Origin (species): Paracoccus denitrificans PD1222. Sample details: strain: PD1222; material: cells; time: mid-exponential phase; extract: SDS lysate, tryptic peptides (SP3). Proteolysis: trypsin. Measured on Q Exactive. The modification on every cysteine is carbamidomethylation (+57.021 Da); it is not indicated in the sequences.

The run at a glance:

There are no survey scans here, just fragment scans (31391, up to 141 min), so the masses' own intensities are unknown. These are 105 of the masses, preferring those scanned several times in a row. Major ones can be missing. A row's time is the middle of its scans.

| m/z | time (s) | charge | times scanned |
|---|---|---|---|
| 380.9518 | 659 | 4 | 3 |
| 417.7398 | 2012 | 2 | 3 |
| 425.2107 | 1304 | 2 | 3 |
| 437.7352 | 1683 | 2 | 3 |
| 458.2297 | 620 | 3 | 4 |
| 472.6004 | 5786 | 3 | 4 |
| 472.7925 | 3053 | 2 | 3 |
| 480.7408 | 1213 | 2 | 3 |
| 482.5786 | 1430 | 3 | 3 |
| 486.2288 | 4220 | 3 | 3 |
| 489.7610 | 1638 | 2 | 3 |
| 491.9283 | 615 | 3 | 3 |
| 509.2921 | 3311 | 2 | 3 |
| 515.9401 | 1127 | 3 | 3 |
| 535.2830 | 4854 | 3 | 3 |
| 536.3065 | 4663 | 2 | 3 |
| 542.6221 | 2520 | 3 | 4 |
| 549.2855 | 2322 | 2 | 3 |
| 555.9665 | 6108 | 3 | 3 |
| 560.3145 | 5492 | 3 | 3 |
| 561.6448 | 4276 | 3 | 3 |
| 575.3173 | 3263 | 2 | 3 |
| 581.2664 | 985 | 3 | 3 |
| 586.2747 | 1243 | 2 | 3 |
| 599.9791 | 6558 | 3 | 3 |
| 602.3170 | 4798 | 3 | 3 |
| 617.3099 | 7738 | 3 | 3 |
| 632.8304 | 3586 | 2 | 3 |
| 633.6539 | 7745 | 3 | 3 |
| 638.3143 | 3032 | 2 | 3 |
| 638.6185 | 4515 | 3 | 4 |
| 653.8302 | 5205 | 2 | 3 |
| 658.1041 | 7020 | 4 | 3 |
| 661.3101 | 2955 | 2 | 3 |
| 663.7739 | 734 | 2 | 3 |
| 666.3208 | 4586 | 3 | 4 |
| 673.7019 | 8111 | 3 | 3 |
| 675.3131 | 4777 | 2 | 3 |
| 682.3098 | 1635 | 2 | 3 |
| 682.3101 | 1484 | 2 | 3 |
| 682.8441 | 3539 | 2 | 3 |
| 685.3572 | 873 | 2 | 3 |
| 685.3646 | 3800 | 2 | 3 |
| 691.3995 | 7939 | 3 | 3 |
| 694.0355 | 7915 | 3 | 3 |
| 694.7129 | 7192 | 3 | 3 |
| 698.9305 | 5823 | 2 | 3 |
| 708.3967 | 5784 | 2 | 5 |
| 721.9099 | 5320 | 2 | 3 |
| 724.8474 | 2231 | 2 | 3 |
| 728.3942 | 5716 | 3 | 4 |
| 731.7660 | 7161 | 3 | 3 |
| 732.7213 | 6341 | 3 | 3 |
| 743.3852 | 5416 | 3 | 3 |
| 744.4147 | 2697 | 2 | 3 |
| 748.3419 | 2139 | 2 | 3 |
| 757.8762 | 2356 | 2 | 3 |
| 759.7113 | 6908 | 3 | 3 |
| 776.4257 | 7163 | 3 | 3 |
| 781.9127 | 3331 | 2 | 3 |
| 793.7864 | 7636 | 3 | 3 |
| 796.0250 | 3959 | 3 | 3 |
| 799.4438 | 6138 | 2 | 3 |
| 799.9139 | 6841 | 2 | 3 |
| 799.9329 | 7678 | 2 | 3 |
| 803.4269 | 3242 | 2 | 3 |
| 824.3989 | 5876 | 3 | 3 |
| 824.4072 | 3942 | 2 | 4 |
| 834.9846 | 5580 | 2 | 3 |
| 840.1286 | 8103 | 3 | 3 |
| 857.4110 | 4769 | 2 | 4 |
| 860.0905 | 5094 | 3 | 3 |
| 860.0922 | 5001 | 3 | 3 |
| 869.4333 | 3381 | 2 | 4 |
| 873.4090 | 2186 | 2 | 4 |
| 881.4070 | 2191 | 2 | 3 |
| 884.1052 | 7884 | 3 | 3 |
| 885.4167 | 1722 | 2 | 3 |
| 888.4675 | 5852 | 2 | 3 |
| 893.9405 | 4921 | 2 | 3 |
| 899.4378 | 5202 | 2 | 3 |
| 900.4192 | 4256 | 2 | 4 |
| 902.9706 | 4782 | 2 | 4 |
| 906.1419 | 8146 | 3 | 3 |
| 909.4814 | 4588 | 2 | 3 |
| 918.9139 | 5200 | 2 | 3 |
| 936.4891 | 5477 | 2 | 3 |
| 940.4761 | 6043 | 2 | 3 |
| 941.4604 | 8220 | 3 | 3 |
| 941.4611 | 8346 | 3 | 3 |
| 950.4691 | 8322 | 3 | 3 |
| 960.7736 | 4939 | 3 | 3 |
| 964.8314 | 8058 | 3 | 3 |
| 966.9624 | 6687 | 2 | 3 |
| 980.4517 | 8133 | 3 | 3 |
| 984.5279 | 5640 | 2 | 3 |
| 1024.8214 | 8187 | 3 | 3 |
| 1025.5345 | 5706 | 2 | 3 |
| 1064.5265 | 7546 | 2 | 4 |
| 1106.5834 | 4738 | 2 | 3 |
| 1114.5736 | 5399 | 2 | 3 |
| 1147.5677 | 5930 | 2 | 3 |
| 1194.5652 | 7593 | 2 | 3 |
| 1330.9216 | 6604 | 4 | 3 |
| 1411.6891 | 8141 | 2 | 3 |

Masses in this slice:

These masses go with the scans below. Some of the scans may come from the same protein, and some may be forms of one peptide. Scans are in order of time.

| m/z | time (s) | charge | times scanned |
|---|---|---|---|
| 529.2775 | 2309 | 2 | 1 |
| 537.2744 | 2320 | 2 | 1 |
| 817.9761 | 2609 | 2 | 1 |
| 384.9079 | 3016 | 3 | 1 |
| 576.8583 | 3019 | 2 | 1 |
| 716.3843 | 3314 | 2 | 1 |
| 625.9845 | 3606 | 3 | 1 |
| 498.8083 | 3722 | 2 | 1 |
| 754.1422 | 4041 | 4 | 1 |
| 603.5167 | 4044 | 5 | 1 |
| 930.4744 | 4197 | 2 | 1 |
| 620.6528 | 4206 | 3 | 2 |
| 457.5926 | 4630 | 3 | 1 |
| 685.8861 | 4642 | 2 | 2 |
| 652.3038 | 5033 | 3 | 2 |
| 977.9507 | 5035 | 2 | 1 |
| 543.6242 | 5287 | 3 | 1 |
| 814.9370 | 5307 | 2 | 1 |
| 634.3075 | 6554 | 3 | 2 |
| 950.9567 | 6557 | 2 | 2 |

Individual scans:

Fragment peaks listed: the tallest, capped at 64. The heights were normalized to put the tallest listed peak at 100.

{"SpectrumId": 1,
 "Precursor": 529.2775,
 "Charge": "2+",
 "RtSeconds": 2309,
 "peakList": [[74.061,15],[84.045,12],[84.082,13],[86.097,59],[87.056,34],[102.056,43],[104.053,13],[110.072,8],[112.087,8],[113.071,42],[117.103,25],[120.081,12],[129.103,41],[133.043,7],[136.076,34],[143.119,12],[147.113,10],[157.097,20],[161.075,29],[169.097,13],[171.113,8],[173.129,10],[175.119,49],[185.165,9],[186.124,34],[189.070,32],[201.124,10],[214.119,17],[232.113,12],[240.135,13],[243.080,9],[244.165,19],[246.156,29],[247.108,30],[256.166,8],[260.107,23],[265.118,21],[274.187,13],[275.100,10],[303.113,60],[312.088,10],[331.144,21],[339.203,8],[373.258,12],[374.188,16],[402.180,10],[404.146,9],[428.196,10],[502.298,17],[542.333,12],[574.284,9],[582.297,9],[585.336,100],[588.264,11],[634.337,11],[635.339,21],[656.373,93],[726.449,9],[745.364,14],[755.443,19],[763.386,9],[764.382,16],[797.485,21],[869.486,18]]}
Labelled peaks: [(585.336, "y5"), (656.373, "y6"), (303.113, "b3"), (86.097, "imm(L/I)"), (175.119, "y1"), (102.056, "imm(E)"), (87.056, "imm(N)"), (189.070, "b2"), (161.075, "a2"), (246.156, "y2"), (755.443, "y7"), (869.486, "y8"), (374.188, "a4"), (104.053, "imm(M)"), (84.045, "imm(E-H2O)"), (402.180, "b4"), (112.087, "imm(R-NH3)")]
Ranking: {"GMNVAPIEAR": "99%"}
From: Ribose-phosphate pyrophosphokinase (prs, A1B8P5)
Likely co-fragmented peptide: VCAALGIQPK/2 at m/z 528.80, with y1 147.113, y2 244.165, b2 260.107, b3 331.144, y5 542.333, y7 726.449, y8 797.485

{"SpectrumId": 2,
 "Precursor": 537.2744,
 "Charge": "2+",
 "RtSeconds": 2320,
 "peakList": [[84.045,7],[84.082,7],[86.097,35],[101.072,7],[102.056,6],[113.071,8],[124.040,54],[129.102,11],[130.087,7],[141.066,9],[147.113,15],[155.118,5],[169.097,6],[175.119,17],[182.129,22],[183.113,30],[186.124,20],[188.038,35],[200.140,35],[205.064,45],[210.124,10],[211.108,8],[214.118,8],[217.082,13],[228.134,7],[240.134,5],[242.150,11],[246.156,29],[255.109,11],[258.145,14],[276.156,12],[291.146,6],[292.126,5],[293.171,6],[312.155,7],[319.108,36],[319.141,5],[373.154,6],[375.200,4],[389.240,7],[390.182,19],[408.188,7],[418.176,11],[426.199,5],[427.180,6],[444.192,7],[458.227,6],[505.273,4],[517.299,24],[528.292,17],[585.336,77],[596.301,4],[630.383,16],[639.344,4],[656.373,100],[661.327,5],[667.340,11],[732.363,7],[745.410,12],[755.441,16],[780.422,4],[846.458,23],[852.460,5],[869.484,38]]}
Compared with scan 1, this peptide measures about 15.99 Da heavier. The peaks in common include scan 1's y1, y2, y5, y6, y7 and y8. Shifted by that mass: that scan's b2 to 205.064, b3 to 319.108, b4 to 418.176.
Labelled peaks: [(656.373, "y6"), (585.336, "y5"), (205.064, "b2"), (869.484, "y8"), (319.108, "b3"), (86.097, "imm(L/I)"), (246.156, "y2"), (186.124, "int(NV-CO)"), (390.182, "a4"), (175.119, "y1"), (755.441, "y7"), (255.109, "b3-CH4SO"), (418.176, "b4"), (141.066, "b2-CH4SO"), (214.118, "int(NV)"), (84.045, "imm(E-H2O)"), (102.056, "imm(E)"), (293.171, "y5++"), (169.097, "int(AP)"), (852.460, "y8-NH3"), (639.344, "y6-NH3"), (505.273, "prec-CH4SO++"), (375.200, "y3")]
Ranking: {"GM(+15.99)NVAPIEAR": "99%"}
From: Ribose-phosphate pyrophosphokinase (prs, A1B8P5)

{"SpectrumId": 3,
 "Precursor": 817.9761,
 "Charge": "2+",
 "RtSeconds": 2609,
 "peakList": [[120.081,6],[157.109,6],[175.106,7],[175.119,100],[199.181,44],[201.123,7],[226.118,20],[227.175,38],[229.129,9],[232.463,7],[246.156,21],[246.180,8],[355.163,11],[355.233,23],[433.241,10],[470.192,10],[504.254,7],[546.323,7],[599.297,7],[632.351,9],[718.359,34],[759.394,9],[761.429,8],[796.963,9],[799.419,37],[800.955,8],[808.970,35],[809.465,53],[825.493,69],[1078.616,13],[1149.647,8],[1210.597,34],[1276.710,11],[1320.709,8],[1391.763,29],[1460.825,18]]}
Labelled peaks: [(175.119, "y1"), (825.493, "y8"), (809.465, "prec-NH3++"), (199.181, "a2"), (227.175, "b2"), (808.970, "prec-H2O++"), (1391.763, "y14-NH3"), (355.233, "b4"), (246.156, "y2"), (1460.825, "b15"), (1078.616, "y10-NH3"), (1276.710, "b13"), (632.351, "y12-NH3++"), (229.129, "y2-NH3"), (761.429, "y15++"), (1320.709, "y13-NH3"), (1149.647, "y11-NH3"), (546.323, "b11++"), (157.109, "y1-H2O")]
Ranking: {"LIAGNANRPLANAIAR": "99%"}
From: Ribose-phosphate pyrophosphokinase (prs, A1B8P5)

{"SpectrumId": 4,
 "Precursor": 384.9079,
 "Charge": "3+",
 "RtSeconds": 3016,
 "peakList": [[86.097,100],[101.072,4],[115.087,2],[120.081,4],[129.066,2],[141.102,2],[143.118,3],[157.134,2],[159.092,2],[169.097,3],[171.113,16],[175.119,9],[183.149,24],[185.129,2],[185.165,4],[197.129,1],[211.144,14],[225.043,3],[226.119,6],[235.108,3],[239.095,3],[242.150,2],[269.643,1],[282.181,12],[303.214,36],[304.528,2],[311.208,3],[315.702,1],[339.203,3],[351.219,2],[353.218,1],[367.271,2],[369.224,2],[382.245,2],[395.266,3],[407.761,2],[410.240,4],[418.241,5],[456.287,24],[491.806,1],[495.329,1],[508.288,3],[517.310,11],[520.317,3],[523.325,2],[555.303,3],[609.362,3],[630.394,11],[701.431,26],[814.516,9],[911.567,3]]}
Labelled peaks: [(86.097, "imm(L/I)"), (303.214, "y2"), (701.431, "y6"), (183.149, "int(PL-CO)"), (456.287, "y8++"), (171.113, "b2"), (211.144, "int(PL)"), (282.181, "int(APL)"), (630.394, "y5"), (517.310, "y4"), (175.119, "y1"), (814.516, "y7"), (226.119, "int(GAP)"), (418.241, "y3"), (101.072, "int(GA-CO)"), (143.118, "a2"), (339.203, "b4"), (911.567, "y8"), (395.266, "int(PLAI)"), (609.362, "int(PLAIVD)"), (520.317, "y10++"), (169.097, "int(AP)"), (311.208, "a4"), (129.066, "int(GA)"), (407.761, "y7++"), (141.102, "int(AP-CO)"), (351.219, "y6++"), (242.150, "b3"), (523.325, "b6"), (157.134, "int(LA-CO)"), (185.129, "int(LA)"), (304.528, "y8+++"), (491.806, "y9++"), (315.702, "y5++"), (495.329, "a6"), (353.218, "int(APLA)")]
Ranking: {"IGAPLAIVDKR": "99%"}
From: Ribose-phosphate pyrophosphokinase (prs, A1B8P5)

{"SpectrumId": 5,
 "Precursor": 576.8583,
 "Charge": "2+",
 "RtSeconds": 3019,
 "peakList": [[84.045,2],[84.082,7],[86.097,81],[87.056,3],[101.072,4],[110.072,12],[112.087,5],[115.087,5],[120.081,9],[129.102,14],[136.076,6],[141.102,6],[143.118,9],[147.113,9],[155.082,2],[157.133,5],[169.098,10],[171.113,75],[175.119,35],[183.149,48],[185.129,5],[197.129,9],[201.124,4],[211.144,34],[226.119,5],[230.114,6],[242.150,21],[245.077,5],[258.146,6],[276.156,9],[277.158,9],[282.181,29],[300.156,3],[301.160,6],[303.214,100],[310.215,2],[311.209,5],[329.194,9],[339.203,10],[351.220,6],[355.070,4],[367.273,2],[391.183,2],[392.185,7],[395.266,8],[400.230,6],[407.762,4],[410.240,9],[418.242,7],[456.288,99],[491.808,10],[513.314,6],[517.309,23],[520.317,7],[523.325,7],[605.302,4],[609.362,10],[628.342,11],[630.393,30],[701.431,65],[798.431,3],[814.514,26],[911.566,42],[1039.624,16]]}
Same neutral mass as scan 4, at another charge and at about the same time. Recurring here: scan 4's y6, y6++, y7, y7++, y8, y8++, y9++ and y10++.
Labelled peaks: [(303.214, "y2"), (456.288, "y8++"), (86.097, "imm(L/I)"), (171.113, "b2"), (701.431, "y6"), (183.149, "int(PL-CO)"), (911.566, "y8"), (175.119, "y1"), (211.144, "int(PL)"), (630.393, "y5"), (282.181, "int(APL)"), (814.514, "y7"), (517.309, "y4"), (242.150, "b3"), (1039.624, "y10"), (339.203, "b4"), (169.098, "int(AP)"), (609.362, "int(PLAIVD)"), (491.808, "y9++"), (143.118, "a2"), (395.266, "int(PLAI)"), (523.325, "b6"), (84.082, "imm(K-NH3)"), (418.242, "y3"), (520.317, "y10++"), (400.230, "y3-H2O"), (351.220, "y6++"), (141.102, "int(AP-CO)"), (185.129, "int(LA)"), (226.119, "int(GAP)"), (112.087, "imm(R-NH3)"), (311.209, "a4"), (157.133, "int(LA-CO)"), (407.762, "y7++")]
Ranking: {"IGAPLAIVDKR": "99%"}
From: Ribose-phosphate pyrophosphokinase (prs, A1B8P5)
Likely co-fragmented peptide: RDVAYVGNNIDLAPGR/3 at m/z 577.30, with y3 329.194, y5 513.314, b5 605.302, y6 628.342

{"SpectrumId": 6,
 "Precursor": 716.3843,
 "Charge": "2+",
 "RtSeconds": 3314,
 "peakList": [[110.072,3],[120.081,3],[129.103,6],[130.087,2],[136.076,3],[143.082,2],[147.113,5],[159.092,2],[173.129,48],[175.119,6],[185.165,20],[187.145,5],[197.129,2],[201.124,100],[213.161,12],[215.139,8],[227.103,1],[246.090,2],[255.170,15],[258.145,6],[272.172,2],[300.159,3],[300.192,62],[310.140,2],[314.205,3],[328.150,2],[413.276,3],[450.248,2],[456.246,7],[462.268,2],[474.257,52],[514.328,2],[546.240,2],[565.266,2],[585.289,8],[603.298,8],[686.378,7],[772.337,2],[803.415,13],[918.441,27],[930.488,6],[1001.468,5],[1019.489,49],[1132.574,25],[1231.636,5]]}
Labelled peaks: [(201.124, "b2"), (300.192, "b3"), (474.257, "y4"), (1019.489, "y9"), (173.129, "a2"), (918.441, "y8"), (1132.574, "y10"), (185.165, "int(LV-CO)"), (803.415, "y7"), (213.161, "int(LV)"), (603.298, "y5"), (215.139, "int(IT)"), (585.289, "y5-H2O"), (456.246, "y4-H2O"), (258.145, "y2-H2O"), (129.103, "y1-H2O"), (187.145, "int(IT-CO)"), (1231.636, "y11"), (147.113, "y1"), (413.276, "b4"), (314.205, "int(VIT)"), (514.328, "b5"), (310.140, "int(EPT-H2O)"), (197.129, "int(IT-H2O)"), (328.150, "int(EPT)"), (130.087, "y1-NH3"), (227.103, "int(EP)")]
Ranking: {"SLVITDSIEPTEK": "99%"}
From: Ribose-phosphate pyrophosphokinase (prs, A1B8P5)

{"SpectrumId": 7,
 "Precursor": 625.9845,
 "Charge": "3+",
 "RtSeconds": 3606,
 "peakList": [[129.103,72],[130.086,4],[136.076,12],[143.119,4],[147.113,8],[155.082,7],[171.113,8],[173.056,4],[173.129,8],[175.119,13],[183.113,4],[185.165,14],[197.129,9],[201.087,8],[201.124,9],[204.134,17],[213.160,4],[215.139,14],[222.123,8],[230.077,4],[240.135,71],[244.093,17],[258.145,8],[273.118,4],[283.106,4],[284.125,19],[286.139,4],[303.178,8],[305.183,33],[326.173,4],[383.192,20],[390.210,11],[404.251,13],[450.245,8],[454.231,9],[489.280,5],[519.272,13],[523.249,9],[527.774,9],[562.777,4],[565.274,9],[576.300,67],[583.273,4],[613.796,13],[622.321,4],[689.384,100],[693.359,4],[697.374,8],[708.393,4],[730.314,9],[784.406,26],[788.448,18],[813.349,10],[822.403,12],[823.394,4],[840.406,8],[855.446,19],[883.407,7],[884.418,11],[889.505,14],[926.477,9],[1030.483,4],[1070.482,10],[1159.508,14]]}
Labelled peaks: [(689.384, "y7"), (129.103, "y1-H2O"), (240.135, "b2-H2O"), (576.300, "y6"), (305.183, "y3"), (383.192, "int(PGEV)"), (284.125, "int(PGE)"), (788.448, "y8"), (204.134, "y2"), (185.165, "int(VI-CO)"), (889.505, "y9"), (404.251, "y4"), (519.272, "y5"), (822.403, "b8-H2O"), (1070.482, "b10-H2O"), (201.124, "int(TV)"), (523.249, "b5-H2O"), (454.231, "int(PGEVA)"), (173.129, "int(TV-CO)"), (171.113, "int(VA)"), (840.406, "b8"), (147.113, "y1"), (258.145, "b2"), (201.087, "int(AE)"), (155.082, "int(PG)"), (693.359, "b7-H2O"), (130.086, "y1-NH3"), (183.113, "int(TV-H2O)"), (583.273, "int(PGEVAE)"), (213.160, "int(VI)"), (622.321, "b6-H2O"), (173.056, "int(GD)"), (823.394, "b8-NH3"), (286.139, "int(GEV)"), (143.119, "int(VA-CO)")]
Ranking: {"EKPGEVAEM(+15.99)TVIGDVTGK": "99%"}
From: Ribose-phosphate pyrophosphokinase (prs, A1B8P5)

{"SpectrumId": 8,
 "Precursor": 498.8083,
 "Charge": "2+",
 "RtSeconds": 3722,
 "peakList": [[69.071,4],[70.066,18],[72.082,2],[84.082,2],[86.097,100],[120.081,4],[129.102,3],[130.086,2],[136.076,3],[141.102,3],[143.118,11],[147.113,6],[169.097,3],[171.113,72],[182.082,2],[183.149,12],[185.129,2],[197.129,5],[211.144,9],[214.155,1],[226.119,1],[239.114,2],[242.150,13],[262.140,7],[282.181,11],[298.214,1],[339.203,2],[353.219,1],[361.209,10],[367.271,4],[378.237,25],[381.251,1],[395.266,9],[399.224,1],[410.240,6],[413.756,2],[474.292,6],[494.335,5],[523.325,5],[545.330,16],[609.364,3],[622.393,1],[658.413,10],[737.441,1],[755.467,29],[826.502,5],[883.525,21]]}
Compared with scan 4, this peptide measures about 156.10 Da lighter. Recurring here: that scan's b2, b3, b4 and b6. Shifted by that mass: scan 4's y2 to 147.113 (y1 here), y3 to 262.140 (y2 here), y4 to 361.209 (y3 here), y5 to 474.292 (y4 here), y6 to 545.330 (y5 here).
Labelled peaks: [(86.097, "imm(L/I)"), (171.113, "b2"), (755.467, "y7"), (378.237, "y7++"), (883.525, "y9"), (70.066, "imm(P)"), (545.330, "y5"), (242.150, "b3"), (183.149, "int(PL-CO)"), (282.181, "int(APL)"), (143.118, "a2"), (361.209, "y3"), (658.413, "y6"), (395.266, "int(PLAI)"), (211.144, "int(PL)"), (262.140, "y2"), (474.292, "y4"), (147.113, "y1"), (523.325, "b6"), (826.502, "y8"), (494.335, "int(PLAIV)"), (609.364, "int(PLAIVD)"), (129.102, "y1-H2O"), (169.097, "int(AP)"), (141.102, "int(AP-CO)"), (72.082, "imm(V)"), (130.086, "y1-NH3"), (185.129, "int(LA)"), (84.082, "imm(K-NH3)"), (339.203, "b4"), (413.756, "y8++"), (226.119, "int(GAP)"), (399.224, "int(AIVD)"), (353.219, "int(APLA)"), (214.155, "a3"), (298.214, "int(LAI)")]
Ranking: {"IGAPLAIVDK": "99%"}
From: Ribose-phosphate pyrophosphokinase (prs, A1B8P5)

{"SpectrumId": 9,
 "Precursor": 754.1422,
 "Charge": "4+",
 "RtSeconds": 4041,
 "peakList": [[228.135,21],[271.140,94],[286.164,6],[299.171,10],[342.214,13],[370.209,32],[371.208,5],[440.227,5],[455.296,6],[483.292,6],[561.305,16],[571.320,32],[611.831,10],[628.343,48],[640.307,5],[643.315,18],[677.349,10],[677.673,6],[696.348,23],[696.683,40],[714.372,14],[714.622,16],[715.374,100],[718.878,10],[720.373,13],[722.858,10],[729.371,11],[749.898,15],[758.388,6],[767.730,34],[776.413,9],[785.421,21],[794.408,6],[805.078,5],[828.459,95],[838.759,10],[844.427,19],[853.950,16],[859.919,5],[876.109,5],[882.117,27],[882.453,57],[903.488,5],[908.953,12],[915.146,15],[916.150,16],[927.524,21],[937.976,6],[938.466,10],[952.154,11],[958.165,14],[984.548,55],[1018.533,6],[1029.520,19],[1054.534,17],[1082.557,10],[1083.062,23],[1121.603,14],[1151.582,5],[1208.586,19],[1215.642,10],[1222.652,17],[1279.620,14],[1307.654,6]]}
Labelled peaks: [(715.374, "y7"), (828.459, "y8"), (271.140, "b3"), (882.453, "y25+++ M+1"), (984.548, "y10"), (628.343, "y6"), (696.683, "b20+++ M+1"), (767.730, "y22+++"), (571.320, "y5"), (370.209, "b4"), (882.117, "y25+++"), (1083.062, "y21++ M+1"), (696.348, "b20+++"), (785.421, "y15++"), (927.524, "y9"), (228.135, "int(QV)"), (1208.586, "b12"), (844.427, "y24+++"), (1222.652, "y12"), (561.305, "y11++"), (853.950, "y16++"), (915.146, "y26+++"), (749.898, "y14++"), (1121.603, "y11"), (342.214, "a4"), (729.371, "b21+++"), (611.831, "y12++"), (1082.557, "y21++"), (677.349, "b19+++"), (938.466, "b18-NH3++"), (722.858, "b14++"), (299.171, "int(AQV)"), (776.413, "y15-H2O++"), (1018.533, "y19++"), (483.292, "b5"), (455.296, "a5"), (937.976, "b18-H2O++"), (758.388, "b15++"), (1307.654, "b13"), (286.164, "y5++"), (903.488, "y17++")]
Ranking: {"AAQVLTEHGATEVHAYITHGVLSGPAVER": "99%"}
From: Ribose-phosphate pyrophosphokinase (prs, A1B8P5)

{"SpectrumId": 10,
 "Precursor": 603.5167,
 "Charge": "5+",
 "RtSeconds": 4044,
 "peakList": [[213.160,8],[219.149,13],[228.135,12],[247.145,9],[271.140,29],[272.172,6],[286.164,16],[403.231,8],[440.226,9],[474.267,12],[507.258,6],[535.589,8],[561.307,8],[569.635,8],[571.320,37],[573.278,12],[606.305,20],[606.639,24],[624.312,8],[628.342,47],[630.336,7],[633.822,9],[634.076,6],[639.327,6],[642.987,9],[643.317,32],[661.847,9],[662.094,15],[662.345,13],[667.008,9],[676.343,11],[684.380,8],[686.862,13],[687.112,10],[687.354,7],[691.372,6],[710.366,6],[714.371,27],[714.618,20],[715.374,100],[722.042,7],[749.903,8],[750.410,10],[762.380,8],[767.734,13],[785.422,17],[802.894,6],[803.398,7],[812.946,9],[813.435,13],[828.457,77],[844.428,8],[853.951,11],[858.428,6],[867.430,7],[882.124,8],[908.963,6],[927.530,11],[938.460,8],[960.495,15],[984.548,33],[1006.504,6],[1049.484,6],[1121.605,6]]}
Same neutral mass as scan 9, at another charge and at about the same time. Recurring here: that scan's y11, y11++, y14++, y15++, y16++, y22+++, y24+++ and y25+++.
Labelled peaks: [(715.374, "y7"), (828.457, "y8"), (628.342, "y6"), (571.320, "y5"), (984.548, "y10"), (271.140, "b3"), (785.422, "y15++"), (286.164, "y5++"), (960.495, "b10-H2O"), (767.734, "y22+++"), (474.267, "y4"), (228.135, "int(QV)"), (927.530, "y9"), (853.951, "y16++"), (750.410, "y14++ M+1"), (569.635, "y16+++"), (403.231, "y3"), (213.160, "int(VL)"), (844.428, "y24+++"), (749.903, "y14++"), (938.460, "b18-NH3++"), (561.307, "y11++"), (882.124, "y25+++"), (722.042, "y21+++"), (1121.605, "y11"), (1006.504, "b19-H2O++")]
Ranking: {"AAQVLTEHGATEVHAYITHGVLSGPAVER": "90%", "AAQLLTDHGATEVHAYITHGVLSGPAVER": "10%"}
More than one peptide fits the precursor and some of the fragments.
From: Ribose-phosphate pyrophosphokinase (prs, A1B8P5)

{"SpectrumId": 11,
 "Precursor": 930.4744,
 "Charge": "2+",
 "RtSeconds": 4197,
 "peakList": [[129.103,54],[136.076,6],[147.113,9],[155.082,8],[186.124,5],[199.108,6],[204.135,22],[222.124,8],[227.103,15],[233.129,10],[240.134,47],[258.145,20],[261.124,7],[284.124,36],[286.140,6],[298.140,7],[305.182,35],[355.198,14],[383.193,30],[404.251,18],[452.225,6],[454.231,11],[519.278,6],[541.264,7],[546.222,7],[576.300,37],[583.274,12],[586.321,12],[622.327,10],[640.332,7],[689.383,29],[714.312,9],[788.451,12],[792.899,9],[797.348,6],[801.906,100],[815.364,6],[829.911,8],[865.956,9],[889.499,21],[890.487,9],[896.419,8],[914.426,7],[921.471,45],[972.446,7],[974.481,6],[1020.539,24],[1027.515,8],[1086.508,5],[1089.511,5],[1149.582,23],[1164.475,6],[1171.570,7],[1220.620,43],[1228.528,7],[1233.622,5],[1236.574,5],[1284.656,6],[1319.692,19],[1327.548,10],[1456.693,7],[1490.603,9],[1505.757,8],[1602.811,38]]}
Against scan 7, this peptide measures about 16.00 Da lighter. The peaks in common include scan 7's y2, y3, y4, y5, y6, y7, y8 and y9.
Labelled peaks: [(801.906, "y16++"), (129.103, "y1-H2O"), (240.134, "b2-H2O"), (921.471, "prec-H2O++"), (1220.620, "y12"), (1602.811, "y16"), (576.300, "y6"), (284.124, "int(PGE)"), (305.182, "y3"), (383.193, "int(PGEV)"), (689.383, "y7"), (1020.539, "y10"), (1149.582, "y11"), (204.135, "y2"), (889.499, "y9"), (258.145, "b2"), (1319.692, "y13"), (404.251, "y4"), (355.198, "b3"), (788.451, "y8"), (583.274, "int(PGEVAE)"), (454.231, "int(PGEVA)"), (147.113, "y1"), (865.956, "y17++"), (792.899, "y16-H2O++"), (1505.757, "y15"), (155.082, "int(PG)"), (541.264, "b5"), (640.332, "b6"), (1456.693, "b14"), (1171.570, "b11"), (286.140, "int(GEV)"), (519.278, "y5"), (1284.656, "b12"), (186.124, "y2-H2O")]
Ranking: {"EKPGEVAEMTVIGDVTGK": "99%"}
From: Ribose-phosphate pyrophosphokinase (prs, A1B8P5)

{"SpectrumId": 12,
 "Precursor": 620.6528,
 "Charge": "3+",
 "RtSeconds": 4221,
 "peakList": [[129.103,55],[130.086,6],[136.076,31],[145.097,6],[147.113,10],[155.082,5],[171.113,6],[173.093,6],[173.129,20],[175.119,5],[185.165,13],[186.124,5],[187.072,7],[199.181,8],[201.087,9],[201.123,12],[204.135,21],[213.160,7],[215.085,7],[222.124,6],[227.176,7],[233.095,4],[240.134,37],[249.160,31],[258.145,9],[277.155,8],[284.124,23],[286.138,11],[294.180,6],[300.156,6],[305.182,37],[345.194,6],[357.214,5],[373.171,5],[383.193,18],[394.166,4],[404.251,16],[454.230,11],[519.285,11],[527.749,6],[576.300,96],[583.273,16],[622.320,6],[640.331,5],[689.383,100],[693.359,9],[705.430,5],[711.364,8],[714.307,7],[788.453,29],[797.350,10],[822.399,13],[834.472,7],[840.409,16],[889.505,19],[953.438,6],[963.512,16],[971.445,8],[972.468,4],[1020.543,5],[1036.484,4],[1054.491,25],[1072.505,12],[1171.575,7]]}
Same neutral mass as scan 11, in a different charge state and at about the same time. Recurring here: that scan's y3, y4, y5, y6, y7, y8, y9 and y10.
Labelled peaks: [(689.383, "y7"), (576.300, "y6"), (129.103, "y1-H2O"), (240.134, "b2-H2O"), (305.182, "y3"), (788.453, "y8"), (1054.491, "b10-H2O"), (284.124, "int(PGE)"), (204.135, "y2"), (173.129, "int(TV-CO)"), (889.505, "y9"), (383.193, "int(PGEV)"), (404.251, "y4"), (840.409, "b8"), (583.273, "int(PGEVAE)"), (185.165, "int(VI-CO)"), (822.399, "b8-H2O"), (201.123, "int(TV)"), (1072.505, "b10"), (454.230, "int(PGEVA)"), (519.285, "y5"), (286.138, "int(GEV)"), (147.113, "y1"), (258.145, "b2"), (693.359, "b7-H2O"), (201.087, "int(AE)"), (971.445, "b9"), (711.364, "b7"), (1171.575, "b11"), (215.085, "int(MT-H2O)"), (213.160, "int(VI)"), (187.072, "int(GE)"), (173.093, "int(AE-CO)"), (171.113, "int(VA)"), (622.320, "b6-H2O"), (527.749, "b10-H2O++"), (130.086, "y1-NH3"), (953.438, "b9-H2O"), (300.156, "int(EVA)"), (345.194, "y7++"), (373.171, "int(GDVT)"), (640.331, "b6"), (1020.543, "y10"), (155.082, "int(PG)"), (186.124, "y2-H2O"), (233.095, "int(MT)")]
Ranking: {"EKPGEVAEMTVIGDVTGK": "99%"}
From: Ribose-phosphate pyrophosphokinase (prs, A1B8P5)

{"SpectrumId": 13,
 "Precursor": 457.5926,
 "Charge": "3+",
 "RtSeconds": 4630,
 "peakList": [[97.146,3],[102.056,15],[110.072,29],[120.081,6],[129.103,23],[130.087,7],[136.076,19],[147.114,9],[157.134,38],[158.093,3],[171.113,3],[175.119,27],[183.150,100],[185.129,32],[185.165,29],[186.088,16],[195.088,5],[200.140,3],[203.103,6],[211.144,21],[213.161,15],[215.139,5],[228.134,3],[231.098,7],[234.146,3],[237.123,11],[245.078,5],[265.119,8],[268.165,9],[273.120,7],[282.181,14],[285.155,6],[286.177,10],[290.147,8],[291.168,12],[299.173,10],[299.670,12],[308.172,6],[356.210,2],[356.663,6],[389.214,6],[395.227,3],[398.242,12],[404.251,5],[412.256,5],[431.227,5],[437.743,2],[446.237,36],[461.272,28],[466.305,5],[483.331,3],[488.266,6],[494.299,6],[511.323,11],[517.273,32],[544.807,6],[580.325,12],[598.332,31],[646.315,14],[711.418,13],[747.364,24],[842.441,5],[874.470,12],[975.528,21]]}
Labelled peaks: [(446.237, "y4"), (517.273, "y5"), (185.165, "a2"), (175.119, "y1"), (747.364, "y7"), (213.161, "b2"), (102.056, "imm(E)"), (646.315, "y6"), (398.242, "b4"), (511.323, "b5"), (299.173, "int(ANL)"), (290.147, "y2"), (273.120, "y2-NH3"), (285.155, "int(VAN)"), (389.214, "y3"), (494.299, "b5-NH3"), (412.256, "int(ANLL)"), (842.441, "y8-H2O"), (228.134, "int(AGV)"), (483.331, "a5"), (158.093, "y1-NH3")]
Ranking: {"LVANLLTEAGVDR": "99%"}
From: Ribose-phosphate pyrophosphokinase (prs, A1B8P5)

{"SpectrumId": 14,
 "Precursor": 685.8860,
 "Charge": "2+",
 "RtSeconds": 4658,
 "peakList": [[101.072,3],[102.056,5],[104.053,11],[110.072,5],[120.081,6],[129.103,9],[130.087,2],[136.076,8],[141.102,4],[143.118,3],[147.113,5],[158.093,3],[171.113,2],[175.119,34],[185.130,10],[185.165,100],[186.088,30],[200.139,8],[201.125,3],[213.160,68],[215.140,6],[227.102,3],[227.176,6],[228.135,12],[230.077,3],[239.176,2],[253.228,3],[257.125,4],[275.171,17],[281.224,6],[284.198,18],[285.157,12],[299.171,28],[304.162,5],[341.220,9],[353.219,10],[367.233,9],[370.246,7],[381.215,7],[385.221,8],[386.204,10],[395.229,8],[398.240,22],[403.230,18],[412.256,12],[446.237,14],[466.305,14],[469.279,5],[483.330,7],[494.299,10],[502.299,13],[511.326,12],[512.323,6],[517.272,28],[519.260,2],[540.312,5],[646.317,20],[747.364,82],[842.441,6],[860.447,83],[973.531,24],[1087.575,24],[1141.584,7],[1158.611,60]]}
The same neutral mass as scan 13, at another charge and at about the same time. Shared peaks include that scan's b2, b4, b5, y1, y4, y5, y6 and y7.
Labelled peaks: [(185.165, "a2"), (860.447, "y8"), (747.364, "y7"), (213.160, "b2"), (1158.611, "y11"), (175.119, "y1"), (186.088, "int(AN)"), (517.272, "y5"), (299.171, "int(ANL)"), (1087.575, "y10"), (973.531, "y9"), (398.240, "b4"), (646.317, "y6"), (284.198, "b3"), (446.237, "y4"), (228.135, "int(NL)"), (285.157, "int(VAN)"), (511.326, "b5"), (412.256, "int(ANLL)"), (494.299, "b5-NH3"), (341.220, "int(NLL)"), (200.139, "int(NL-CO)"), (370.246, "a4"), (381.215, "b4-NH3"), (483.330, "a5"), (1141.584, "y11-NH3"), (842.441, "y8-H2O"), (227.176, "int(LL)"), (215.140, "int(LT)"), (102.056, "imm(E)"), (158.093, "y1-NH3"), (143.118, "int(VA-CO)"), (171.113, "int(VA)")]
Ranking: {"LVANLLTEAGVDR": "99%"}
From: Ribose-phosphate pyrophosphokinase (prs, A1B8P5)

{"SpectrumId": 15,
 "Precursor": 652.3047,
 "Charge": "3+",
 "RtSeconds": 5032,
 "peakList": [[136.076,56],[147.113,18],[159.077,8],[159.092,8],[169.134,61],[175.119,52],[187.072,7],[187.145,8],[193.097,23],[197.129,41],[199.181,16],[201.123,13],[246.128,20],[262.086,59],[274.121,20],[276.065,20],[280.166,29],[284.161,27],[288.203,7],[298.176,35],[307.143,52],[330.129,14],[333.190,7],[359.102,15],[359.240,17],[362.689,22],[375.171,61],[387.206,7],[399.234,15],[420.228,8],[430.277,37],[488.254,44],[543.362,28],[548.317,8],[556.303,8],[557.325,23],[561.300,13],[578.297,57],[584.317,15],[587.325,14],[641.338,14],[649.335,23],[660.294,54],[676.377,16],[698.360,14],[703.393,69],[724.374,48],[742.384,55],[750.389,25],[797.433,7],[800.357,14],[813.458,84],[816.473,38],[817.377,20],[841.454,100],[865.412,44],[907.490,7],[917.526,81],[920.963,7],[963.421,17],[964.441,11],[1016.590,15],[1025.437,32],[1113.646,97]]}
Labelled peaks: [(375.171, "b3"), (262.086, "b2"), (578.297, "y5"), (307.143, "y2"), (865.412, "y8"), (488.254, "b4"), (1025.437, "y9"), (750.389, "y7"), (649.335, "y6"), (817.377, "b7"), (147.113, "y1"), (587.325, "b5"), (330.129, "int(VDD)"), (420.228, "y3"), (387.206, "int(CII)")]
Ranking: {"TCIIVDDICDTAGTLCK": "99%"}
From: Ribose-phosphate pyrophosphokinase (prs, A1B8P5)

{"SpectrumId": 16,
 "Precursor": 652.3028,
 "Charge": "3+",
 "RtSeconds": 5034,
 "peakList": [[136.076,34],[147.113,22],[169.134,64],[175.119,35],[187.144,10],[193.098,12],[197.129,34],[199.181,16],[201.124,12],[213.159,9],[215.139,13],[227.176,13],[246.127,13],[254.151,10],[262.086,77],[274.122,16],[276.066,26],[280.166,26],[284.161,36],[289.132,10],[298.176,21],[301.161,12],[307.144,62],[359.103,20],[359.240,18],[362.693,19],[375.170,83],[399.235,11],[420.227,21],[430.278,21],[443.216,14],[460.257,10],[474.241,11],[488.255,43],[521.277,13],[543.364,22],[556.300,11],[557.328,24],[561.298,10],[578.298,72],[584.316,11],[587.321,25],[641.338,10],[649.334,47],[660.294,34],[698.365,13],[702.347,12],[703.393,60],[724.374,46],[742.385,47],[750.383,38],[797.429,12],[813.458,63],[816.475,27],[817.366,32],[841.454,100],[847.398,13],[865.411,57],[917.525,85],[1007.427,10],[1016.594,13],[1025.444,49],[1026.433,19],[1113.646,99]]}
Same precursor as scan 15 and at about the same time. Recurring here: that scan's y1, y2, y3, y5, y6, y7, y8 and y9.
Labelled peaks: [(375.170, "b3"), (262.086, "b2"), (578.298, "y5"), (307.144, "y2"), (865.411, "y8"), (1025.444, "y9"), (649.334, "y6"), (488.255, "b4"), (750.383, "y7"), (587.321, "b5"), (147.113, "y1"), (420.227, "y3"), (443.216, "int(IVDD)"), (521.277, "y4"), (702.347, "b6"), (289.132, "y2-H2O"), (460.257, "a4"), (1007.427, "y9-H2O")]
Ranking: {"TCIIVDDICDTAGTLCK": "99%"}
From: Ribose-phosphate pyrophosphokinase (prs, A1B8P5)

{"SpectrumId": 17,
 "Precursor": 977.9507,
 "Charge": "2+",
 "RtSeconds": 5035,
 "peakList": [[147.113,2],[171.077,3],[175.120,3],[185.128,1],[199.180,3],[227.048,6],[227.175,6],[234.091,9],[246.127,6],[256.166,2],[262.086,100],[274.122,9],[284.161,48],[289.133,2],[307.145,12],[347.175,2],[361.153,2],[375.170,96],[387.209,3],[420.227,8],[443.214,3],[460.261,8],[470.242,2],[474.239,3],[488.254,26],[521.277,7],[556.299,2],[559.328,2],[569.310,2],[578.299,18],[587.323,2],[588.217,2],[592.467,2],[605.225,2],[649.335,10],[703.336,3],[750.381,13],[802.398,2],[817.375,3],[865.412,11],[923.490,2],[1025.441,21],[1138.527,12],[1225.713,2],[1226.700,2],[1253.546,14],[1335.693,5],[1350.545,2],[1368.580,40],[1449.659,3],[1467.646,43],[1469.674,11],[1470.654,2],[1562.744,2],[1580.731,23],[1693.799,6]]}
Same neutral mass as scan 16, at another charge and at about the same time. The peaks in common include scan 16's y2, y3, y4, y5, y6, y7, y8 and y9.
Labelled peaks: [(262.086, "b2"), (375.170, "b3"), (1467.646, "y13"), (1368.580, "y12"), (488.254, "b4"), (1580.731, "y14"), (1025.441, "y9"), (578.299, "y5"), (1253.546, "y11"), (750.381, "y7"), (1138.527, "y10"), (307.145, "y2"), (865.412, "y8"), (649.335, "y6"), (234.091, "a2"), (274.122, "int(CI)"), (460.261, "a4"), (420.227, "y3"), (521.277, "y4"), (227.175, "int(II)"), (246.127, "int(CI-CO)"), (199.180, "int(II-CO)"), (443.214, "int(IVDD)"), (387.209, "int(CII)"), (817.375, "b7"), (289.133, "y2-H2O"), (587.323, "b5"), (147.113, "y1"), (470.242, "b4-H2O"), (559.328, "a5"), (569.310, "b5-H2O"), (347.175, "a3")]
Ranking: {"TCIIVDDICDTAGTLCK": "99%"}
From: Ribose-phosphate pyrophosphokinase (prs, A1B8P5)

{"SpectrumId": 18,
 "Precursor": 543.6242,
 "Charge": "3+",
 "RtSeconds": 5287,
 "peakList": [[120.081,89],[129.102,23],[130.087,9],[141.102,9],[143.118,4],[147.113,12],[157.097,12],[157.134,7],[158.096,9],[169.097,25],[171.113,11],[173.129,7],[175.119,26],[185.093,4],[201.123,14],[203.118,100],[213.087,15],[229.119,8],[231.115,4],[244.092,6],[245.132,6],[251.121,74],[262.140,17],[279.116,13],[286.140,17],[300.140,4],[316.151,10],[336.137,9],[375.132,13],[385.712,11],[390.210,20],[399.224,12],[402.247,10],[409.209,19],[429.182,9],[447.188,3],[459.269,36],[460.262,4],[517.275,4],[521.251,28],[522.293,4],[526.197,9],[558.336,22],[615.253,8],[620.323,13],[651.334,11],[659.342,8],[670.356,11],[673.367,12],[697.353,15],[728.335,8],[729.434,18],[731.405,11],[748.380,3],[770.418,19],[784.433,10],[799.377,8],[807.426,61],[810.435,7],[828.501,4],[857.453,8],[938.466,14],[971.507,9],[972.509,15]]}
Labelled peaks: [(459.269, "y5"), (175.119, "y1"), (558.336, "y6"), (770.418, "y8"), (201.123, "b2"), (673.367, "y7"), (385.712, "y8++"), (316.151, "b3"), (402.247, "y4"), (857.453, "y9"), (659.342, "b6"), (173.129, "a2")]
Ranking: {"LSDLMVISPDVGGVAR": "90%"}
From: Ribose-phosphate pyrophosphokinase (prs, A1B8P5)

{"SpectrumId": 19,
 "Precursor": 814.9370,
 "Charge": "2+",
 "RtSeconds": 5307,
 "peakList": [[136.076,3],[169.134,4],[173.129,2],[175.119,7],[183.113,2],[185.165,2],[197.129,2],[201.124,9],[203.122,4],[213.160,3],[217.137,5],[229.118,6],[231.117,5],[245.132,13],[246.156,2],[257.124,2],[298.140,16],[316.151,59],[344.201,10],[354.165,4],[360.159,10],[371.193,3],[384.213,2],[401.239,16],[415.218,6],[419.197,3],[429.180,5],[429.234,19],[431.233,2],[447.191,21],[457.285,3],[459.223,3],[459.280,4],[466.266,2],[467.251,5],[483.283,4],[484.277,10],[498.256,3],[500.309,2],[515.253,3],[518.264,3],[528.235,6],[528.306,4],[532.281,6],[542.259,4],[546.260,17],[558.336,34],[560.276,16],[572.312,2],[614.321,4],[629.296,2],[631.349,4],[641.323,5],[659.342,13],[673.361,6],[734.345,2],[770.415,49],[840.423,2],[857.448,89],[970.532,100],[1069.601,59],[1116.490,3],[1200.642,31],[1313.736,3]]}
Same neutral mass as scan 18, in a different charge state and at about the same time. The peaks in common include that scan's b2, b3, b6, y1, y6, y7, y8 and y9.
Labelled peaks: [(970.532, "y10"), (857.448, "y9"), (316.151, "b3"), (1069.601, "y11"), (770.415, "y8"), (558.336, "y6"), (1200.642, "y12"), (447.191, "int(SDLM)"), (429.234, "b4"), (560.276, "b5"), (298.140, "b3-H2O"), (401.239, "a4"), (245.132, "int(LM)"), (659.342, "b6"), (360.159, "int(DLM)"), (344.201, "int(LMV)"), (201.124, "b2"), (175.119, "y1"), (229.118, "int(DL)"), (532.281, "a5"), (673.361, "y7"), (231.117, "int(MV)"), (217.137, "int(LM-CO)"), (542.259, "b5-H2O"), (631.349, "a6"), (203.122, "int(MV-CO)"), (457.285, "int(LMVI)"), (213.160, "int(VI)"), (1313.736, "y13"), (173.129, "a2"), (246.156, "y2"), (431.233, "int(MVIS)"), (183.113, "b2-H2O"), (840.423, "y9-NH3"), (185.165, "int(VI-CO)")]
Ranking: {"LSDLMVISPDVGGVAR": "99%"}
From: Ribose-phosphate pyrophosphokinase (prs, A1B8P5)

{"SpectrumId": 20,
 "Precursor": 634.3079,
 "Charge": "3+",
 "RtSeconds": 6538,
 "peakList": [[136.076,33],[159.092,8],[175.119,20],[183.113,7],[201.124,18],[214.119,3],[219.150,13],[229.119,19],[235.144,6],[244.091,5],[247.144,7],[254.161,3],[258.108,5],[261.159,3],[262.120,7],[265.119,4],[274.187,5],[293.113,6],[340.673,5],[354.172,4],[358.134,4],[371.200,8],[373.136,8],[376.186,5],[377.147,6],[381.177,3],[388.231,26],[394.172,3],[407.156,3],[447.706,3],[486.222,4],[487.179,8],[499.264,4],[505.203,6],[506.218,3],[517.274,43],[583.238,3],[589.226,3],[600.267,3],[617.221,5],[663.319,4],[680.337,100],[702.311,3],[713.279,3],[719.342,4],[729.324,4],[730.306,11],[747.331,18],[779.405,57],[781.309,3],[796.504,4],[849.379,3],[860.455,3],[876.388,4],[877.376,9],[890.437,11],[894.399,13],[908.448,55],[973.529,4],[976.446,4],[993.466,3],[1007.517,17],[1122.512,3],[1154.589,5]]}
Labelled peaks: [(680.337, "y5"), (779.405, "y6"), (908.448, "y7"), (517.274, "y4"), (136.076, "imm(Y)"), (388.231, "y3"), (175.119, "y1"), (229.119, "int(VE)"), (747.331, "b6"), (201.124, "int(VE-CO)"), (1007.517, "y8"), (219.150, "int(FV-CO)"), (894.399, "b7"), (890.437, "y7-H2O"), (730.306, "b6-NH3"), (877.376, "b7-NH3"), (371.200, "y3-NH3"), (373.136, "int(DQE)"), (487.179, "int(NDQE)"), (262.120, "b2"), (247.144, "int(FV)"), (293.113, "int(YE)"), (505.203, "b4"), (377.147, "b3"), (244.091, "int(DQ)"), (258.108, "int(QE)"), (1154.589, "y9"), (617.221, "b5-NH3"), (340.673, "y5++"), (376.186, "int(FVE)"), (274.187, "y2"), (719.342, "a6"), (358.134, "int(NDQ)"), (486.222, "int(DQEI)"), (976.446, "b8-NH3"), (499.264, "y4-H2O"), (876.388, "b7-H2O"), (729.324, "b6-H2O"), (265.119, "int(YE-CO)"), (261.159, "int(IF)"), (407.156, "int(YEN)"), (1122.512, "b9"), (993.466, "b8"), (214.119, "int(NV)")]
Ranking: {"FNDQEIFVEVYENVR": "99%"}
From: Ribose-phosphate pyrophosphokinase (prs, A1B8P5)

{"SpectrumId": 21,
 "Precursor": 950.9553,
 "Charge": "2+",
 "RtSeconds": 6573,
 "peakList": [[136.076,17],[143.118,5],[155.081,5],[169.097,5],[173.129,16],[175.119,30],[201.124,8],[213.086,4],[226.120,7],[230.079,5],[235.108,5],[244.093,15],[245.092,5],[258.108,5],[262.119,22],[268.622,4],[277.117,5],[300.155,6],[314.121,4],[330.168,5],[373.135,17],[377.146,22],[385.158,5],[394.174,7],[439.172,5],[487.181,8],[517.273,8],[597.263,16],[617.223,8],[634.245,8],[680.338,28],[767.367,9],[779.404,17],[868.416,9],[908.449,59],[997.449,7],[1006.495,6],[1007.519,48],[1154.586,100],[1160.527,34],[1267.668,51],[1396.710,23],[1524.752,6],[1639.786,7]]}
The same neutral mass as scan 20, in a different charge state. Recurring here: that scan's b3, y1, y4, y5, y6, y7, y8 and y9.
Labelled peaks: [(1154.586, "y9"), (908.449, "y7"), (1267.668, "y10"), (1007.519, "y8"), (175.119, "y1"), (680.338, "y5"), (1396.710, "y11"), (262.119, "b2"), (377.146, "b3"), (779.404, "y6"), (373.135, "int(DQE)"), (136.076, "imm(Y)"), (244.093, "int(DQ)"), (868.416, "y14-H2O++"), (617.223, "b5-NH3"), (634.245, "b5"), (487.181, "int(NDQE)"), (517.273, "y4"), (1639.786, "y13"), (230.079, "int(ND)"), (245.092, "b2-NH3"), (258.108, "int(QE)")]
Ranking: {"FNDQEIFVEVYENVR": "99%"}
From: Ribose-phosphate pyrophosphokinase (prs, A1B8P5)

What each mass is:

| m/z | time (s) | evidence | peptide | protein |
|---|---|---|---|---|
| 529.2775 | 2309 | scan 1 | GMNVAPIEAR | prs |
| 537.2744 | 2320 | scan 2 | GM(+15.99)NVAPIEAR | prs |
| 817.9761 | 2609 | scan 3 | LIAGNANRPLANAIAR | prs |
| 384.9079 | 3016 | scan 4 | IGAPLAIVDKR | prs |
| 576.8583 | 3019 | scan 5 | IGAPLAIVDKR | prs |
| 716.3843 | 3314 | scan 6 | SLVITDSIEPTEK | prs |
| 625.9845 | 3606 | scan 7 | EKPGEVAEM(+15.99)TVIGDVTGK | prs |
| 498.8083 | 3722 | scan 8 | IGAPLAIVDK | prs |
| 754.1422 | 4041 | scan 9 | AAQVLTEHGATEVHAYITHGVLSGPAVER | prs |
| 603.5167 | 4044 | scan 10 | AAQVLTEHGATEVHAYITHGVLSGPAVER | prs |
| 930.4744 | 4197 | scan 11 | EKPGEVAEMTVIGDVTGK | prs |
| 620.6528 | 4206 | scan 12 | EKPGEVAEMTVIGDVTGK | prs |
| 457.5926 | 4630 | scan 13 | LVANLLTEAGVDR | prs |
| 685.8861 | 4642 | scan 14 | LVANLLTEAGVDR | prs |
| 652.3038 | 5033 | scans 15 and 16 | TCIIVDDICDTAGTLCK | prs |
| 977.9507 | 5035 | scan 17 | TCIIVDDICDTAGTLCK | prs |
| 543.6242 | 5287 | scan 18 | LSDLMVISPDVGGVAR | prs |
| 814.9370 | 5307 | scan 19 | LSDLMVISPDVGGVAR | prs |
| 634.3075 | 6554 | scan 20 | FNDQEIFVEVYENVR | prs |
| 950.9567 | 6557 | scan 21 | FNDQEIFVEVYENVR | prs |

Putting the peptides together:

- Scans 1, 2, 3, 4, 5, 6, 7, 8, 9, 10, 11, 12, 13, 14, 15, 16, 17, 18, 19, 20 and 21: 11 peptides of Ribose-phosphate pyrophosphokinase (prs, A1B8P5). These scans cover residues 9-24, 31-40, 44-58, 120-132, 172-187, 195-205, 207-270 and 278-290 of its 339 residues.